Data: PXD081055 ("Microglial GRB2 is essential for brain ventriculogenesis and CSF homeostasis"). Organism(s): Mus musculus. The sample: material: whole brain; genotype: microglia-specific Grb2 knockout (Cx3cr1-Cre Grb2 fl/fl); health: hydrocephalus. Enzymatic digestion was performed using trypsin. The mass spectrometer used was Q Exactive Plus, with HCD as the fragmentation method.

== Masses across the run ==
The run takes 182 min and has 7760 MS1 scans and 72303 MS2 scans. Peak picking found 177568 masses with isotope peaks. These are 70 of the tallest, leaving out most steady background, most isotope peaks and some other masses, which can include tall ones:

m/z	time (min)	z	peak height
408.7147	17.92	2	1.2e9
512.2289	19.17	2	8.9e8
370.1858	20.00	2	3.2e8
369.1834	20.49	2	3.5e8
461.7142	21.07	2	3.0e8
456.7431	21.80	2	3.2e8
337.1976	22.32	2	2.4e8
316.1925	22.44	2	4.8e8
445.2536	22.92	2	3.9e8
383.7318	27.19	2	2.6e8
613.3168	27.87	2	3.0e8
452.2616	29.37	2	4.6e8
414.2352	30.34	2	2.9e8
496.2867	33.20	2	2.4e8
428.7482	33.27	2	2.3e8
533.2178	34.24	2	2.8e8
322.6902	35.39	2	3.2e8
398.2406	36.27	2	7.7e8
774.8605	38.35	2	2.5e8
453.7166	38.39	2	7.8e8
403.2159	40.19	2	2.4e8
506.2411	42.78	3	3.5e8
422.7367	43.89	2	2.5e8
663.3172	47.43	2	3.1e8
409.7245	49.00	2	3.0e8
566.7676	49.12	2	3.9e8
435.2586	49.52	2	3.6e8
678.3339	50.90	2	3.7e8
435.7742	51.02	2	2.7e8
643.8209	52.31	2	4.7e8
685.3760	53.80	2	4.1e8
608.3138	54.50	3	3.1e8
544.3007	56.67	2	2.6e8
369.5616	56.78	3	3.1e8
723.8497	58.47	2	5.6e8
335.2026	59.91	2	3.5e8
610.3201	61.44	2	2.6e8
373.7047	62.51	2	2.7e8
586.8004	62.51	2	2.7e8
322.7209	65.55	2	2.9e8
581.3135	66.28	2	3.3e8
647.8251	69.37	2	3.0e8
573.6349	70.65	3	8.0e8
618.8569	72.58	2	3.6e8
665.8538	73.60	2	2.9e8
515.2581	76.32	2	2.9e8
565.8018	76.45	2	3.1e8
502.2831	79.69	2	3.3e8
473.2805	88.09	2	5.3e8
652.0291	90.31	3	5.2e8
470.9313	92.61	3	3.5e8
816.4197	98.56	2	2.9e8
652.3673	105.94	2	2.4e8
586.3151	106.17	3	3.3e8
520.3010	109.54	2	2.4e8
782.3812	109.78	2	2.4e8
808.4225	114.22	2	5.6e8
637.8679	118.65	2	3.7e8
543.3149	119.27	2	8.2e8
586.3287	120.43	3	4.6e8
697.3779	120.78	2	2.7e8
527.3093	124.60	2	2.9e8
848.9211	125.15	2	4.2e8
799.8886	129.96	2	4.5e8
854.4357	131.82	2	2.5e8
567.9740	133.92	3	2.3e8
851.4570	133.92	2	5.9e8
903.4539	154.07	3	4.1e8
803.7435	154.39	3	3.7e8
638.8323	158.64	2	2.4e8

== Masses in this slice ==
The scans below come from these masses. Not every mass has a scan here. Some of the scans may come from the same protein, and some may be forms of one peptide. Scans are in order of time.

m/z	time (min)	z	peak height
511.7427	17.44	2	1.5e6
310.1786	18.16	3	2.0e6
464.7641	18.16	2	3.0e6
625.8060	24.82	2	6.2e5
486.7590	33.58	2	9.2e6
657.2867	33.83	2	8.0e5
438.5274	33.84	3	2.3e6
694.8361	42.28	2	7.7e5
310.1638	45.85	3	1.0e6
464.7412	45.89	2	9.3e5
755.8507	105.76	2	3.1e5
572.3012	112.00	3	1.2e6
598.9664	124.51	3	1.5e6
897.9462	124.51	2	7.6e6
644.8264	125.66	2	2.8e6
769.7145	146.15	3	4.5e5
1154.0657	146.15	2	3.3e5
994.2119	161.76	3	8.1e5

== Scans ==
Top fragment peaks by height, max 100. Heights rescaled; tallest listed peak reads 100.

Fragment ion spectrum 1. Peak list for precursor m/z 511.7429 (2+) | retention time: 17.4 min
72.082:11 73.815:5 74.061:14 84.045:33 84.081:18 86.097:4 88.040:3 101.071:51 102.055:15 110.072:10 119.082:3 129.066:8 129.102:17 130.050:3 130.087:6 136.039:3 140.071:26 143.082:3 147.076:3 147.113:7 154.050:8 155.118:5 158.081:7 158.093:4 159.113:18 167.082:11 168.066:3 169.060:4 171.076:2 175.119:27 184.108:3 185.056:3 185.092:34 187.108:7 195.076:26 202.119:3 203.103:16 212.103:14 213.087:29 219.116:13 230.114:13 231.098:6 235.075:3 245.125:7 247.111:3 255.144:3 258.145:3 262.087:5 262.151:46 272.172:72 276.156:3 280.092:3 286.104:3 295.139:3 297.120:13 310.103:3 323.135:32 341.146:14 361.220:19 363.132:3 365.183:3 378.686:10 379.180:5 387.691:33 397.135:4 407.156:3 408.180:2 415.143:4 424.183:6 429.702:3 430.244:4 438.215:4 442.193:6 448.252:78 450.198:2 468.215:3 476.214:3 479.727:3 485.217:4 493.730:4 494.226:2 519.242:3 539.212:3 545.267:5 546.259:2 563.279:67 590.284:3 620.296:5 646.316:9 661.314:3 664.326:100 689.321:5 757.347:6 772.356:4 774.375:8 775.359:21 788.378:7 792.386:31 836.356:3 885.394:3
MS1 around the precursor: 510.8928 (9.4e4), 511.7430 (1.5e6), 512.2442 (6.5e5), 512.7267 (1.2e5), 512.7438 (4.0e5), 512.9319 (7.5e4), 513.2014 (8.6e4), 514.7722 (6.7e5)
Top hit: ETQTDSVSR, probability 99%
Peak assignments:
y1 +R: 175.12
y2 +S: 262.15
y3 +V: 361.22
y4 +S: 448.25
y5 +D: 563.28
y6 +T: 664.33
y7 +Q: 792.39
b2 +ET: 231.10
y1-NH3: 158.09
y2-NH3: 245.13
y4-H2O: 430.24
y5-H2O: 545.27
y6-H2O: 646.32
y7-H2O: 774.38
y7-NH3: 775.36
y7-H2O++: 387.69
y8-H2O++: 438.22
b2-H2O: 213.09
b3-H2O: 341.15
b4-H2O: 442.19
a1: 102.06
a2: 203.10
int(SV-CO): 159.11
int(SV): 187.11
int(TQ-CO): 202.12
int(TQ-H2O): 212.10
int(TQ): 230.11
V immonium: 72.08
T immonium: 74.06
E-H2O immonium: 84.05
D immonium: 88.04
Q immonium: 101.07

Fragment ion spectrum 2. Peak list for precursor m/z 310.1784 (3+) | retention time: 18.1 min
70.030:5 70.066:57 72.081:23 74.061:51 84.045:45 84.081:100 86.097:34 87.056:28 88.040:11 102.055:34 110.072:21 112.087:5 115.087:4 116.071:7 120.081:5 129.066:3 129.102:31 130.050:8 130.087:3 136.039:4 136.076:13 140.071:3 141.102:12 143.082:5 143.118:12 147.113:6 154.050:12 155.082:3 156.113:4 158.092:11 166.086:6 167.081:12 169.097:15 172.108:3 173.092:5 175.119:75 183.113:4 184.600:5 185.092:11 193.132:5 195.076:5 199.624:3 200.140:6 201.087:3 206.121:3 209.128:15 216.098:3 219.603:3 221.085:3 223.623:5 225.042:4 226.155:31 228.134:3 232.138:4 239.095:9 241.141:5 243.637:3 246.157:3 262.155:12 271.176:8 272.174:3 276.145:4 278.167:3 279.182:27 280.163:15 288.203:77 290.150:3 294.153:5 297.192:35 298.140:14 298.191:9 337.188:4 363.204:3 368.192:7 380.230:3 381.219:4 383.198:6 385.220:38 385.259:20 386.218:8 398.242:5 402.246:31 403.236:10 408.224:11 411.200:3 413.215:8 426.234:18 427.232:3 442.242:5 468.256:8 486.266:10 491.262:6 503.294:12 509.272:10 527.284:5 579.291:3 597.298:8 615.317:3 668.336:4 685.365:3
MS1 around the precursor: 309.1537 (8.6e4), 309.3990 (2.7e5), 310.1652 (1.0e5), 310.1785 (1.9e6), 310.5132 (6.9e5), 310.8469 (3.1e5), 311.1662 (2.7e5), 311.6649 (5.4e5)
Top hit: KPAETNLR, probability 99%
Peak assignments:
y1 +R: 175.12
y2 +L: 288.20
y3 +N: 402.25
y4 +T: 503.29
b2 +KP: 226.16
b3 +A: 297.19
b4 +E: 426.23
b5 +T: 527.28
y1-NH3: 158.09
y2-NH3: 271.18
y3-NH3: 385.22
y4-NH3: 486.27
y4-NH3++: 243.64
y6-H2O: 685.37
b2-NH3: 209.13
b3-H2O: 279.18
b3-NH3: 280.16
b4-H2O: 408.22
b5-H2O: 509.27
a4: 398.24
int(PA-CO): 141.10
int(PA): 169.10
int(AE-CO): 173.09
int(NL-CO): 200.14
int(AE): 201.09
int(TN): 216.10
int(NL): 228.13
int(PAE): 298.14
P immonium: 70.07
T immonium: 74.06
E-H2O immonium: 84.05
K-NH3 immonium: 84.08
L/I immonium: 86.10
N immonium: 87.06
E immonium: 102.06
R-NH3 immonium: 112.09

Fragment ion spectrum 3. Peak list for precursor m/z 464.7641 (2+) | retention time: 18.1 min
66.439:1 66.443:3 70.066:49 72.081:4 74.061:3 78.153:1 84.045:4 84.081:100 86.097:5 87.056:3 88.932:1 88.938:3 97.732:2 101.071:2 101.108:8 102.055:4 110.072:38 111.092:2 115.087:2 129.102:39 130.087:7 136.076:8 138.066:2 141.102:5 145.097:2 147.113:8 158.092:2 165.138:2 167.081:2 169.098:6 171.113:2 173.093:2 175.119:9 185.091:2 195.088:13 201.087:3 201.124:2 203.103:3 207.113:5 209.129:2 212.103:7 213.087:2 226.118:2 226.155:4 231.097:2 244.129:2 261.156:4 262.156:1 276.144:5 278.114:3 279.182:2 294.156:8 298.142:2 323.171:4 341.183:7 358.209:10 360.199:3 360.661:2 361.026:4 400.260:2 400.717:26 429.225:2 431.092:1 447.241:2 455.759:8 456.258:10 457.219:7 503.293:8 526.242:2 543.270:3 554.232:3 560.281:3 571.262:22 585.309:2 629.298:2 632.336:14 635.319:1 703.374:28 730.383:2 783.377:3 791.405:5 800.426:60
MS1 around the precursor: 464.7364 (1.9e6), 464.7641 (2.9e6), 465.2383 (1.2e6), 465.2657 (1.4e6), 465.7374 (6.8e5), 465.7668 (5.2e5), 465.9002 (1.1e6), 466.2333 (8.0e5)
Same neutral mass as scan 2, in a different charge state and at about the same time. The peaks in common include scan 2's b2, y1 and y4.
Top hit: KPAETNLR, probability 99%
Peak assignments:
y1 +R: 175.12
y4 +TNL: 503.29
y5 +E: 632.34
y6 +A: 703.37
y7 +P: 800.43
y7++: 400.72
b2 +KP: 226.16
y1-NH3: 158.09
b2-NH3: 209.13
b3-H2O: 279.18
a1: 101.11
precursor-H2O++: 455.76
int(PAE): 298.14
P immonium: 70.07
T immonium: 74.06
E-H2O immonium: 84.05
K-NH3 immonium: 84.08
L/I immonium: 86.10
N immonium: 87.06
E immonium: 102.06

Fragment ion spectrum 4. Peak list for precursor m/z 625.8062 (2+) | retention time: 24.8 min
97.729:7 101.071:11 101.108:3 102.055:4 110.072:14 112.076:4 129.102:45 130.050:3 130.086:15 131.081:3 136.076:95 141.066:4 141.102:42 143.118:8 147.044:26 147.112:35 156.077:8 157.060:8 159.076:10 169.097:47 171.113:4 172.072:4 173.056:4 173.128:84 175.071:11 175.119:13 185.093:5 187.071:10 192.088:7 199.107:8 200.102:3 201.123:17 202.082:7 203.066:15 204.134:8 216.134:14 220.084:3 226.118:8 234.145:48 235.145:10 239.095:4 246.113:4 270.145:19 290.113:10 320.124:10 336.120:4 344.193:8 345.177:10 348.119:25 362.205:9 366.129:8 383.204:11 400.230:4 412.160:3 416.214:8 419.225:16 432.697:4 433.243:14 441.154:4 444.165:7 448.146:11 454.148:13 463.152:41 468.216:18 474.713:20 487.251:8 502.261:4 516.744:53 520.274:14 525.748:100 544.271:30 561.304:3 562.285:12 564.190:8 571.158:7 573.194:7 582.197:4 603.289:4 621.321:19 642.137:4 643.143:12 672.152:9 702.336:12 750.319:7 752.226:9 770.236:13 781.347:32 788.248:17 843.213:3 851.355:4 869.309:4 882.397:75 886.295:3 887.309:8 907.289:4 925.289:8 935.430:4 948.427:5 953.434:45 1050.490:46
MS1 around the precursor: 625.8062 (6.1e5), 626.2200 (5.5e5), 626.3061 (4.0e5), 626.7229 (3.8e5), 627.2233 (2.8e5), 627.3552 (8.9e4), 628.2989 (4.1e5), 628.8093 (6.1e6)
Top hit: SLPATC(cam)TTGQSK, probability 99%
Peak assignments:
y1 +K: 147.11
y2 +S: 234.15
y3 +Q: 362.21
y4 +G: 419.23
y5 +T: 520.27
y6 +T: 621.32
y7 +C(cam): 781.35
y8 +T: 882.40
y9 +A: 953.43
y10 +P: 1050.49
y10++: 525.75
b2 +SL: 201.12
y1-H2O: 129.10
y1-NH3: 130.09
y2-H2O: 216.13
y3-H2O: 344.19
y3-NH3: 345.18
y5-H2O: 502.26
y8-H2O++: 432.70
y9-H2O: 935.43
y9-H2O++: 468.22
y10-H2O++: 516.74
a2: 173.13
int(TG-CO): 131.08
int(TG-H2O): 141.07
int(PA-CO): 141.10
int(TG): 159.08
int(PA): 169.10
int(PAT): 270.15
Q immonium: 101.07
K immonium: 101.11

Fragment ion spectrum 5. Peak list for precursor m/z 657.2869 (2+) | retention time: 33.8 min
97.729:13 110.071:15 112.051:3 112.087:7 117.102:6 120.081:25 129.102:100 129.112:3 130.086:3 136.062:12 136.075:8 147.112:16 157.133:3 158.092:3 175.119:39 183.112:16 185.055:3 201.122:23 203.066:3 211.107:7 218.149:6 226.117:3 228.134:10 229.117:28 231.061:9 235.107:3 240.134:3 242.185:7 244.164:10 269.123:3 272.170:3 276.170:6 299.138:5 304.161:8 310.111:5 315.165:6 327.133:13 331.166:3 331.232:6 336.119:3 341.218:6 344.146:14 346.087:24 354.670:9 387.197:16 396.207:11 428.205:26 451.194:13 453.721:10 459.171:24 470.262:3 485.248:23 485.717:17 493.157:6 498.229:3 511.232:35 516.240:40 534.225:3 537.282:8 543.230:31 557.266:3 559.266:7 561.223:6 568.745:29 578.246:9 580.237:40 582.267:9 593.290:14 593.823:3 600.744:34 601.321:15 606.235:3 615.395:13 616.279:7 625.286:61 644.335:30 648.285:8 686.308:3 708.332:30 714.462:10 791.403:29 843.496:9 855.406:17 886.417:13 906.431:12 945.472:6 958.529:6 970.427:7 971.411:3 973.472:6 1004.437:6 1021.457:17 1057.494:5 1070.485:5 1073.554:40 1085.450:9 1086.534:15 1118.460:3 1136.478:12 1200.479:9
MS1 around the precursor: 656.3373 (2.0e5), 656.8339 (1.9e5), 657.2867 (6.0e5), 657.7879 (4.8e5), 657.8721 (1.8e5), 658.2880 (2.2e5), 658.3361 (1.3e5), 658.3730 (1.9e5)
Top hit: LDDDFKEM(ox)ER, probability 99%
Peak assignments:
y1 +R: 175.12
y2 +E: 304.16
y3 +M(ox): 451.19
y4 +E: 580.24
y5 +K: 708.33
y5++: 354.67
y6 +F: 855.41
y6++: 428.21
y7 +D: 970.43
y7++: 485.72
y8 +D: 1085.45
y8++: 543.23
y9 +D: 1200.48
y9++: 600.74
b2 +LD: 229.12
b3 +D: 344.15
b4 +D: 459.17
b5 +F: 606.24
y1-NH3: 158.09
y3-CH4SO: 387.20
y4-CH4SO: 516.24
y5-CH4SO: 644.34
y6-CH4SO: 791.40
y6-CH4SO++: 396.21
y7-CH4SO: 906.43
y7-CH4SO++: 453.72
y8-CH4SO: 1021.46
y8-CH4SO++: 511.23
y8-H2O++: 534.23
y9-CH4SO: 1136.48
y9-CH4SO++: 568.75
b2-H2O: 211.11
b9-H2O++: 561.22
a2: 201.12
a5: 578.25
precursor-CH4SO++: 625.29
precursor-H2O++: 648.29
int(DDD): 346.09
int(DDDF): 493.16
R-NH3 immonium: 112.09
F immonium: 120.08
R immonium: 129.11
Apparently also in the isolation window: LKDDEVAQLRK/2 at m/z 657.87, with y1 147.11, b2 242.19, y5 615.40, y6 714.46, y7 843.50, y8 958.53, y9 1073.55

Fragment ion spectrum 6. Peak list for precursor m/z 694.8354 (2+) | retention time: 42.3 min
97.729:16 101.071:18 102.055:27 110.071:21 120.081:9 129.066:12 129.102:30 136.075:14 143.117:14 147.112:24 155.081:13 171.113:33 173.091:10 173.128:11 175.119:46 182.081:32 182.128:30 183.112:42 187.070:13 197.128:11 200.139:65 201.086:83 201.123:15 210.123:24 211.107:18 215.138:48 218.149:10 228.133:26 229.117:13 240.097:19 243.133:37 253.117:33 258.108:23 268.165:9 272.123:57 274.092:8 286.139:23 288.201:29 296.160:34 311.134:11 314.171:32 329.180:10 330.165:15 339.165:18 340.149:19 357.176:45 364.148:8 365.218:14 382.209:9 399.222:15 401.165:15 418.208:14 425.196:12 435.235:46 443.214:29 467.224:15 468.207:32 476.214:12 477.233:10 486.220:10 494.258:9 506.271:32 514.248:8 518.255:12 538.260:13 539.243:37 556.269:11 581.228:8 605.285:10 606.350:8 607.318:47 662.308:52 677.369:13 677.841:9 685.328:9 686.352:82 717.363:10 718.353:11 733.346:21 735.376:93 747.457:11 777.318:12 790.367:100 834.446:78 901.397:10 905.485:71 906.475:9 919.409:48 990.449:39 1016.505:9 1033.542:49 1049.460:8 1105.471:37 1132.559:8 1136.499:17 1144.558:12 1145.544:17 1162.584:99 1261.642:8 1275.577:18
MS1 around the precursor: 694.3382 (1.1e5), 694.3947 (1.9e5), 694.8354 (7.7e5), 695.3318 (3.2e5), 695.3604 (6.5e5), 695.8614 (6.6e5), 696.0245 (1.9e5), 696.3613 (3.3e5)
Top hit: IGLDAEGAGSGNAEK, probability 95%
Peak assignments:
y1 +K: 147.11
y5: 518.26
y6 +S: 605.29
y7 +G: 662.31
y8 +A: 733.35
y9 +G: 790.37
y10 +E: 919.41
y11 +A: 990.45
y12 +D: 1105.47
y14 +GL: 1275.58
b2 +IG: 171.11
b4 +LD: 399.22
y1-H2O: 129.10
y3-H2O: 329.18
y3-NH3: 330.17
y10-H2O: 901.40
a2: 143.12
E immonium: 102.06
Apparently also in the isolation window: QVEQAVQTAPYR/2 at m/z 695.36, with y1 175.12, b2 228.13, b3 357.18, y3 435.24, y4 506.27, b5 556.27, y5 607.32, y6 735.38, y7 834.45, y8 905.49, y9 1033.54, y10 1162.58, y11 1261.64

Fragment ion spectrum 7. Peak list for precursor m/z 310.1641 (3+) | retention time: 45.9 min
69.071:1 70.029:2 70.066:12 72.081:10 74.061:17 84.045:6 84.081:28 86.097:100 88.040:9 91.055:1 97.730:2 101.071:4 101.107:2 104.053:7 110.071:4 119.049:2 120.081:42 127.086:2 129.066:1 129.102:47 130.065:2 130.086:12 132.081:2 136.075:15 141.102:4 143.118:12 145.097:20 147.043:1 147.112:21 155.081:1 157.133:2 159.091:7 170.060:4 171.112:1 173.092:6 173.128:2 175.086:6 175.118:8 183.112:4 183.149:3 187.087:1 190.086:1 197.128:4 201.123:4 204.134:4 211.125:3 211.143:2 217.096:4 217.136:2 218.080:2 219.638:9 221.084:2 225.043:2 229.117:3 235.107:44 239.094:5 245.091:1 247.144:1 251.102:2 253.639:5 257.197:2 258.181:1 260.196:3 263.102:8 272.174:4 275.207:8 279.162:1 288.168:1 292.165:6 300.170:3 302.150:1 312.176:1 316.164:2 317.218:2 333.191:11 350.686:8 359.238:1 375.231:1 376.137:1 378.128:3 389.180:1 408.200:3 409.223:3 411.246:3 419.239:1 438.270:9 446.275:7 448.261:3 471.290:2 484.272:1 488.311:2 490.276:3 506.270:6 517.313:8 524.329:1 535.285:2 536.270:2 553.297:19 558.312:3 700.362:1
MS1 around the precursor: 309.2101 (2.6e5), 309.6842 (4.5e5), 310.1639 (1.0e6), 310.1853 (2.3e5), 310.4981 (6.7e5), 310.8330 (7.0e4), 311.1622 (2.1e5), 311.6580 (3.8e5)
Top hit: LDFDYKK, probability 99%
Peak assignments:
y1 +K: 147.11
y1++: 74.06
y2 +K: 275.21
y3 +Y: 438.27
y3++: 219.64
y4 +D: 553.30
y5 +F: 700.36
y5++: 350.69
y6++ +D: 408.20
b2 +LD: 229.12
y1-H2O: 129.10
y1-NH3: 130.09
y2-H2O: 257.20
y2-NH3: 258.18
y3-NH3++: 211.13
y4-H2O: 535.29
y4-NH3: 536.27
a2: 201.12
int(DF-CO): 235.11
int(DF): 263.10
int(YK): 292.17
int(DFD): 378.13
K-NH3 immonium: 84.08
L/I immonium: 86.10
D immonium: 88.04
K immonium: 101.11
F immonium: 120.08
Y immonium: 136.08

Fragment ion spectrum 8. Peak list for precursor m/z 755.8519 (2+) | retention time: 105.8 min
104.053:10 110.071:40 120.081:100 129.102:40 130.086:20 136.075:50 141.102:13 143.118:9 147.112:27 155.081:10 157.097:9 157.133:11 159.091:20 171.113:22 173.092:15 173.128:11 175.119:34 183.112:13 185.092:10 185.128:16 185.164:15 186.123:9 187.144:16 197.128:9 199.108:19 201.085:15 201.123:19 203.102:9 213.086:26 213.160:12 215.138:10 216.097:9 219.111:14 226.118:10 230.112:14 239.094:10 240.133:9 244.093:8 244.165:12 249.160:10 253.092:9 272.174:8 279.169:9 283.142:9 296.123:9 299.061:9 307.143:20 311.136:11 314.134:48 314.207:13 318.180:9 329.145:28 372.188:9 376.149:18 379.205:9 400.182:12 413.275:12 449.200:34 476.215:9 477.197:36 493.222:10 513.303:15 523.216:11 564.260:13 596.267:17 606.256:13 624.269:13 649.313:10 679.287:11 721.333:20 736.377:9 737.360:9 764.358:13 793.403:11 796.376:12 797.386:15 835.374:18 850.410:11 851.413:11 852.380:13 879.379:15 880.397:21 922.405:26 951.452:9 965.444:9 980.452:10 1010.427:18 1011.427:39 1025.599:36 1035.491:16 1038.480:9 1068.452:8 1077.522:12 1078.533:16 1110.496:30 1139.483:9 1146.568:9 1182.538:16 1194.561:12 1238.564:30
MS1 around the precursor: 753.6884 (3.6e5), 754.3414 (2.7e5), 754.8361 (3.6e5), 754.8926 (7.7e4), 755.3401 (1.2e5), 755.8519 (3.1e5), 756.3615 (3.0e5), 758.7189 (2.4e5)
Top hit: AEQFLSGVDAWC(cam)K, probability 99%
Peak assignments:
y1 +K: 147.11
y2 +C(cam): 307.14
y3 +W: 493.22
y4 +A: 564.26
y5 +D: 679.29
y7 +GV: 835.37
y8 +S: 922.41
y9 +L: 1035.49
b2 +AE: 201.09
b3 +Q: 329.15
b4 +F: 476.22
y1-H2O: 129.10
y1-NH3: 130.09
b3-H2O: 311.14
a2: 173.09
F immonium: 120.08
W immonium: 159.09

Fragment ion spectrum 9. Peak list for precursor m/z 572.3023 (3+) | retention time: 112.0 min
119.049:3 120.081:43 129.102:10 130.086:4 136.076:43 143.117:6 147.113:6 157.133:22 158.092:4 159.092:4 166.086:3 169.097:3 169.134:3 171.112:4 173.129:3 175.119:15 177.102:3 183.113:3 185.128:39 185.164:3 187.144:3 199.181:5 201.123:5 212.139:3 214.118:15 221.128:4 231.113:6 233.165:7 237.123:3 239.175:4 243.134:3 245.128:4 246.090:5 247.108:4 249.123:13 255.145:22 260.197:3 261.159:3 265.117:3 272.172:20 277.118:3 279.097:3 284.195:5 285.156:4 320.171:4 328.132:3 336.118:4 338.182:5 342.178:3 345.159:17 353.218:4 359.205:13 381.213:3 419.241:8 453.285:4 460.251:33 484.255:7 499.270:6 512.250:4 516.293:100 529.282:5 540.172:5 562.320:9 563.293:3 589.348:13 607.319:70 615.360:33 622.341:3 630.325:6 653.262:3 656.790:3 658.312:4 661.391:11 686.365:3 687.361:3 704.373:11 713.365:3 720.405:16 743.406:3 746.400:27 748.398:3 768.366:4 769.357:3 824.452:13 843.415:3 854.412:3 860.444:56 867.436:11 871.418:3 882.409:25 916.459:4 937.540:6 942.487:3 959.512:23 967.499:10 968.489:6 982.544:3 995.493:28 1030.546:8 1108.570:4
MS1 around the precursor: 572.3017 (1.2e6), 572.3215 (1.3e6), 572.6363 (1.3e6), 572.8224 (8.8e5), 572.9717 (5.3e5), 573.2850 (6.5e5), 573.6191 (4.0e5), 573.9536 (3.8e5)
Top hit: LSHPEGFGGLIFTSPR, probability 99%
Peak assignments:
y1 +R: 175.12
y2 +P: 272.17
y3 +S: 359.21
y4 +T: 460.25
y5 +F: 607.32
y6 +I: 720.41
b2 +LS: 201.12
b3 +H: 338.18
b7: 768.37
b9 +GG: 882.41
b10 +L: 995.49
b11 +I: 1108.57
y1-NH3: 158.09
y2-NH3: 255.15
y3-NH3: 342.18
b2-H2O: 183.11
b3-H2O: 320.17
b14-H2O++: 713.37
a2: 173.13
a9: 854.41
a10: 967.50
int(GLI): 284.20
F immonium: 120.08
Apparently also in the isolation window: YTDC(cam)LQLYVNSTLK/3 at m/z 573.29, with y1 147.11, y2 260.20, b2 265.12, b4 540.17, y5 562.32, b5 653.26, y6 661.39, y7 824.45, y8 937.54

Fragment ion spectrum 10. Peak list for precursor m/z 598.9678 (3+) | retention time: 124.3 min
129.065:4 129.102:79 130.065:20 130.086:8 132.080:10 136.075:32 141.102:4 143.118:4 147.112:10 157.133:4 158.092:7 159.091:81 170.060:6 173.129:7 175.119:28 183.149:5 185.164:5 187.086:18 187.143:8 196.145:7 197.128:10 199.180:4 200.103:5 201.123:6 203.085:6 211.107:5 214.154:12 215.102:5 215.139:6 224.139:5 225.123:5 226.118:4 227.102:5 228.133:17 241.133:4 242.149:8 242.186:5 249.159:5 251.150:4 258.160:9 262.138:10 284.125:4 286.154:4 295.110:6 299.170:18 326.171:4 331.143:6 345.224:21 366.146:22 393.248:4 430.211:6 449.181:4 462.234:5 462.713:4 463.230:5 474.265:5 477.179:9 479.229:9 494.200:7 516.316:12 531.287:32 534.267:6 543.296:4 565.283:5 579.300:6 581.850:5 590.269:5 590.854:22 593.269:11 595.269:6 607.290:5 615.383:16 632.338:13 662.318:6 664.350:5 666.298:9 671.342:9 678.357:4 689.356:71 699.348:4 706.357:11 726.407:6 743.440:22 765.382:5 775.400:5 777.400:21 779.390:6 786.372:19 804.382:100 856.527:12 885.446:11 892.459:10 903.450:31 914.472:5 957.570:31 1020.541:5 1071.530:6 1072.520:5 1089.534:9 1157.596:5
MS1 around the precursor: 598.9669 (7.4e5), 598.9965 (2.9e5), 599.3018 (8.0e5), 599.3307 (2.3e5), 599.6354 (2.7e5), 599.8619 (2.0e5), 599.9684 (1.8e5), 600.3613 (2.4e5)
Top hit: VQAMYIWVDGTGEGLR, probability 99%
Peak assignments:
y1 +R: 175.12
y3 +GL: 345.22
y4 +E: 474.27
y5 +G: 531.29
y6 +T: 632.34
y7 +G: 689.36
y8 +D: 804.38
y9 +V: 903.45
y10 +W: 1089.53
b2 +VQ: 228.13
b3 +A: 299.17
b4 +M: 430.21
b5 +Y: 593.27
b6 +I: 706.36
y1-NH3: 158.09
y7-H2O: 671.34
y8-H2O: 786.37
y9-H2O: 885.45
b2-NH3: 211.11
a5: 565.28
a6: 678.36
int(QA): 200.10
int(AM): 203.09
int(VD): 215.10
int(WV-CO): 258.16
int(WV): 286.15
int(MY): 295.11
int(QAM): 331.14
int(AMY): 366.15
int(YIW): 463.23
int(AMYI): 479.23
Y immonium: 136.08
W immonium: 159.09

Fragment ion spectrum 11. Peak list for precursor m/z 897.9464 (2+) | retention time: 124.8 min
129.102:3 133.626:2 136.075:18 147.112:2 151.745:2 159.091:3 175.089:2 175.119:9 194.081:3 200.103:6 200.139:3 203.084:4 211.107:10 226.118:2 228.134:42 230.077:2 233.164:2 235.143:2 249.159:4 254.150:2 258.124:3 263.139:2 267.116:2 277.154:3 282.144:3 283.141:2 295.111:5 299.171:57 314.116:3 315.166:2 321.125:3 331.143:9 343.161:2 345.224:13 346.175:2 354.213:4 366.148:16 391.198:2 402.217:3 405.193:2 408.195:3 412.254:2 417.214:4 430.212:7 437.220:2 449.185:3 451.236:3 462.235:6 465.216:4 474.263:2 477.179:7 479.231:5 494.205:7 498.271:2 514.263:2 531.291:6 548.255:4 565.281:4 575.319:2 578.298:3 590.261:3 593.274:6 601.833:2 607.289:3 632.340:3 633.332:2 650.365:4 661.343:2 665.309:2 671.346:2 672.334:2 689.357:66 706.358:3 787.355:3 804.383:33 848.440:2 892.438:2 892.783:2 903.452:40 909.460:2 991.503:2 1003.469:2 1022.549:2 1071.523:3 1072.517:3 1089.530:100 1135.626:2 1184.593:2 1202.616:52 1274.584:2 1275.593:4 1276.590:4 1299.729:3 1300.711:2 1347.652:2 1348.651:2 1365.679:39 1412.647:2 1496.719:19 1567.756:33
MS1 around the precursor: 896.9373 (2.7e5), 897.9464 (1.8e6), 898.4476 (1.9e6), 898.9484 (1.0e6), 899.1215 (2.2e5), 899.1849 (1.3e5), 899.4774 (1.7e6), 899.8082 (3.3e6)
The same neutral mass as scan 10, in a different charge state and at about the same time. Shared peaks include scan 10's y3, y4, y5, y6, y7, y8, y9 and y10.
Top hit: VQAMYIWVDGTGEGLR, probability 99%
Peak assignments:
y1 +R: 175.12
y3 +GL: 345.22
y4 +E: 474.26
y5 +G: 531.29
y6 +T: 632.34
y7 +G: 689.36
y8 +D: 804.38
y9 +V: 903.45
y10 +W: 1089.53
y11 +I: 1202.62
y12 +Y: 1365.68
y13 +M: 1496.72
y14 +A: 1567.76
b2 +VQ: 228.13
b3 +A: 299.17
b4 +M: 430.21
b5 +Y: 593.27
b6 +I: 706.36
b7 +W: 892.44
b8 +V: 991.50
y5-NH3: 514.26
y7-H2O: 671.35
y7-NH3: 672.33
y8-NH3: 787.36
y10-H2O: 1071.52
y12-NH3: 1348.65
b2-NH3: 211.11
b3-NH3: 282.14
a2: 200.14
a4: 402.22
a5: 565.28
int(AM-CO): 175.09
int(QA): 200.10
int(AM): 203.08
int(YI-CO): 249.16
int(MY-CO): 267.12
int(YI): 277.15
int(MY): 295.11
int(QAM): 331.14
int(AMY): 366.15
int(MYI): 408.20
int(AMYI): 479.23
int(QAMY): 494.21
Y immonium: 136.08
W immonium: 159.09
y10-H2O isotope: 1072.52

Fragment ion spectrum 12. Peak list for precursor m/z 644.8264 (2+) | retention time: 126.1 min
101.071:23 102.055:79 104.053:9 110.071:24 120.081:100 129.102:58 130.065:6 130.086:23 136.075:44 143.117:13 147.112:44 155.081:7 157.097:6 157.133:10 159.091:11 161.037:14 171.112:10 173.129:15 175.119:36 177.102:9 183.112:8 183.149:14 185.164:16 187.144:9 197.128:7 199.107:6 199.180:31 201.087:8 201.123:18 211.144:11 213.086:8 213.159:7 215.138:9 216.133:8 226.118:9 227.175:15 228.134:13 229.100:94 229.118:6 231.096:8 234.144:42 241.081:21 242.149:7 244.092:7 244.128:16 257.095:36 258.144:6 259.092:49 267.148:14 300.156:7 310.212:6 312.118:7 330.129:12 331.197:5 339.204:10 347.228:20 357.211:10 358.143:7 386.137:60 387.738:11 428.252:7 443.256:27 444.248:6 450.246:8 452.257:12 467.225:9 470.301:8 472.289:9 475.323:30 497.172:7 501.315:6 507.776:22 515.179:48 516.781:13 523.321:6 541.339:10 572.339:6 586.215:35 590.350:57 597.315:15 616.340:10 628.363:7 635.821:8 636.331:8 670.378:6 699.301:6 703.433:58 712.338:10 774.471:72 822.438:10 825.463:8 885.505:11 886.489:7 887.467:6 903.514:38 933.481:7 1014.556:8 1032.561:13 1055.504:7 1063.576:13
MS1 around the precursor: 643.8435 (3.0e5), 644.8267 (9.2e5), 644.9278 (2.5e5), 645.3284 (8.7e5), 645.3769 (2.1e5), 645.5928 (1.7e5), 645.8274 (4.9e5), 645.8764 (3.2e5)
Top hit: C(pyrocam)IEEAIDKLSK, probability 75%
Peak assignments:
y1 +K: 147.11
y2 +S: 234.14
y3 +L: 347.23
y4 +K: 475.32
y5 +D: 590.35
y6 +I: 703.43
y7 +A: 774.47
y7++: 387.74
y8 +E: 903.51
y8++: 452.26
y9 +E: 1032.56
y9++: 516.78
b2 +C(pyrocam)I: 257.10
b3 +E: 386.14
b4 +E: 515.18
b5 +A: 586.22
b6 +I: 699.30
b9 +DKL: 1055.50
y1-H2O: 129.10
y1-NH3: 130.09
y2-H2O: 216.13
y5-H2O: 572.34
y8-H2O: 885.51
y8-NH3: 886.49
y8-H2O++: 443.26
y9-H2O++: 507.78
b4-H2O: 497.17
a2: 229.10
a3: 358.14
precursor-H2O++: 635.82
int(LS-CO): 173.13
int(LS-H2O): 183.11
int(EA): 201.09
int(LS): 201.12
int(ID): 229.12
int(EE-CO): 231.10
int(EE-H2O): 241.08
int(DK): 244.13
int(EE): 259.09
int(AID): 300.16
int(EEA-H2O): 312.12
int(EEA): 330.13
int(IDK): 357.21
int(AIDK): 428.25
int(DKLS): 444.25
E immonium: 102.06

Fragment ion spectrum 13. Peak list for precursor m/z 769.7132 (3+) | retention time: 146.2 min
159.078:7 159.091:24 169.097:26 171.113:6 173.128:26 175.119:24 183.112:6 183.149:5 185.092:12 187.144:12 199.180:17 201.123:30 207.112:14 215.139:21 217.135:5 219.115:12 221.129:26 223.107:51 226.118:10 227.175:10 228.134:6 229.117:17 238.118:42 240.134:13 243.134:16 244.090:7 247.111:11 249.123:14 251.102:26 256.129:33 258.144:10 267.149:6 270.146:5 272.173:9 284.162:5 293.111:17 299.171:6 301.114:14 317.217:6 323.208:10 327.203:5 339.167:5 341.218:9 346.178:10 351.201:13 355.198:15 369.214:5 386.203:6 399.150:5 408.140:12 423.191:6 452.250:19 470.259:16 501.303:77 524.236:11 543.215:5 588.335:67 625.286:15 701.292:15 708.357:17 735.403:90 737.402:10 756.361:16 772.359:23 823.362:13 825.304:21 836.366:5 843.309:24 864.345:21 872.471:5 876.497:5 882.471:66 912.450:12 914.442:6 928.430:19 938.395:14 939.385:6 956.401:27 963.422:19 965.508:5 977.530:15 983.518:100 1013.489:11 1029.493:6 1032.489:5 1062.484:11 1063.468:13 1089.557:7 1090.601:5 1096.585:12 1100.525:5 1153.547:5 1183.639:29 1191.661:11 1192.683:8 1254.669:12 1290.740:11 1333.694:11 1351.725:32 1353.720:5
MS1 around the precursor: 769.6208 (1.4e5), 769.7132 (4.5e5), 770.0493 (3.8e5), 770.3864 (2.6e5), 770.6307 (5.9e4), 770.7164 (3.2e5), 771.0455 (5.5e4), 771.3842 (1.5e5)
Top hit: SYYEDQGIPASITFFSPSGLK, probability 99%
Peak assignments:
y3 +GLK: 317.22
y5 +PS: 501.30
y6 +S: 588.34
y7 +F: 735.40
y8 +F: 882.47
y9 +T: 983.52
y11 +SI: 1183.64
y12 +A: 1254.67
y13 +P: 1351.73
b2 +SY: 251.10
b7: 843.31
b8 +I: 956.40
y9-H2O: 965.51
b7-H2O: 825.30
b8-H2O: 938.40
a2: 223.11
int(AS): 159.08
int(PA): 169.10
int(GI): 171.11
int(SI-CO): 173.13
int(SI-H2O): 183.11
int(SP): 185.09
int(IT-CO): 187.14
int(SI): 201.12
int(IT): 215.14
int(TF-CO): 221.13
int(PAS-H2O): 238.12
int(SGL-H2O): 240.13
int(DQ): 244.09
int(TF): 249.12
int(PAS): 256.13
int(SGL): 258.14
int(YE): 293.11
int(QGI): 299.17
int(DQG): 301.11
int(PSGL): 355.20
int(IPAS): 369.21
int(YED): 408.14
int(PASIT): 470.26

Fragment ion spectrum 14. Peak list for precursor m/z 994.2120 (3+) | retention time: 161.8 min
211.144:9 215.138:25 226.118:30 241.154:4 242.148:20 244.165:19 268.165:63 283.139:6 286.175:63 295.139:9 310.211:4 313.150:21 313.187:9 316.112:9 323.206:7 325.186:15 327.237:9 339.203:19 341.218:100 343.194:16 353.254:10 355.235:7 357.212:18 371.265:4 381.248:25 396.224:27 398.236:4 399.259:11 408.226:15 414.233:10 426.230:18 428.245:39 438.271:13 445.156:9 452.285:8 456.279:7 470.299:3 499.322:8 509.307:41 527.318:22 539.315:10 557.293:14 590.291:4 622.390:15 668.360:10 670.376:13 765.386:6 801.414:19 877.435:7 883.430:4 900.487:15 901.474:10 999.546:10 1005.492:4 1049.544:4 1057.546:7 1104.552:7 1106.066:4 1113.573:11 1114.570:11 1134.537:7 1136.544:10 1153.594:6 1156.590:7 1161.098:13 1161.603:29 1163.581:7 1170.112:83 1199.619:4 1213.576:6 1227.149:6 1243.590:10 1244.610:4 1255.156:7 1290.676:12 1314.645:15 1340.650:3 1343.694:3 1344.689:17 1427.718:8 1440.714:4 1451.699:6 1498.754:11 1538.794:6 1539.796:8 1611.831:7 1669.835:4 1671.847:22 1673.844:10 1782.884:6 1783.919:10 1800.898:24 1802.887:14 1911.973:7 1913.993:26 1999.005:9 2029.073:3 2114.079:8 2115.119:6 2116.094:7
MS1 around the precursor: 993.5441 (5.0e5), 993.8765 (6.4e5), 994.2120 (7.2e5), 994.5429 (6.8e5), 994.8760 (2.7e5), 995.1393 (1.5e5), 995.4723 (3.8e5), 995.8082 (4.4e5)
Top hit: AITIAGIPQSIIECVKQICVVMLESPPK, probability 99%
Peak assignments:
y2 +PK: 244.17
y3 +P: 341.22
y4 +S: 428.25
y5 +E: 557.29
y6 +L: 670.38
y7 +M: 801.41
y8 +V: 900.49
y9 +V: 999.55
y12 +QIC: 1343.69
y16: 1802.89
y18 +II: 2029.07
y19 +S: 2116.09
b3 +AIT: 286.18
b4 +I: 399.26
b5 +A: 470.30
b6 +G: 527.32
y3-H2O: 323.21
y19-H2O++: 1049.54
y20-H2O++: 1113.57
b3-H2O: 268.17
b4-H2O: 381.25
b5-H2O: 452.29
b6-H2O: 509.31
b7-H2O: 622.39
a4: 371.27
a6: 499.32
int(IAG): 242.15
int(PQS-H2O): 295.14
int(PQS): 313.15
int(IPQ): 339.20
int(TIAG): 343.19
int(IAGI): 355.24
int(GIPQ): 396.22
int(IPQS): 426.23
int(PQSII): 539.32
int(PQSIIE): 668.36

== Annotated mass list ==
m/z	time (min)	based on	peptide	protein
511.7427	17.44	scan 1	ETQTDSVSR	Ppp1r12a
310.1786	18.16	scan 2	KPAETNLR	Glul
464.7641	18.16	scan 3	KPAETNLR	Glul
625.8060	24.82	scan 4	SLPATC(cam)TTGQSK	Osbpl6
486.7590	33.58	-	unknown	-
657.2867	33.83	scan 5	LDDDFKEM(ox)ER	Sh3gl2
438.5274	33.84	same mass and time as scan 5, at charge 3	LDDDFKEM(ox)ER	Sh3gl2
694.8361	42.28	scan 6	IGLDAEGAGSGNAEK	Uros
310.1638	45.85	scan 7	LDFDYKK	Sh3gl2 (or a close relative)
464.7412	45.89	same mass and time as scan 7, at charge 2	LDFDYKK	Sh3gl2 (or a close relative)
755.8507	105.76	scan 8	AEQFLSGVDAWC(cam)K	Kalrn
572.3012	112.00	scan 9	LSHPEGFGGLIFTSPR	Uros
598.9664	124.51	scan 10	VQAMYIWVDGTGEGLR	Glul
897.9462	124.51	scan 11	VQAMYIWVDGTGEGLR	Glul
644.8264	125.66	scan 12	C(pyrocam)IEEAIDKLSK (uncertain)	Glul, if the peptide is right
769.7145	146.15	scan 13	SYYEDQGIPASITFFSPSGLK	Uros
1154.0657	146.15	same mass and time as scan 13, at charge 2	SYYEDQGIPASITFFSPSGLK	Uros
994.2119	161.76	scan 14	AITIAGIPQSIIECVKQICVVMLESPPK	Pcbp2

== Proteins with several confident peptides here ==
- Scans 2, 3, 10 and 11: 2 peptides of Glutamine synthetase (Glul, P15105). These scans cover residues 26-41 and 107-114 of its 373 residues. Scan 12 may belong here too.
- Scans 5 and 7: 2 peptides of Endophilin-A1 (Sh3gl2, Q62420). These scans cover residues 29-38 and 166-172 of its 352 residues. 1 of the peptides could also come from a close relative.
- Scans 6, 9 and 13: 3 peptides of Uroporphyrinogen-III synthase (Uros, P51163). These scans cover residues 50-65, 110-124 and 182-202 of its 265 residues.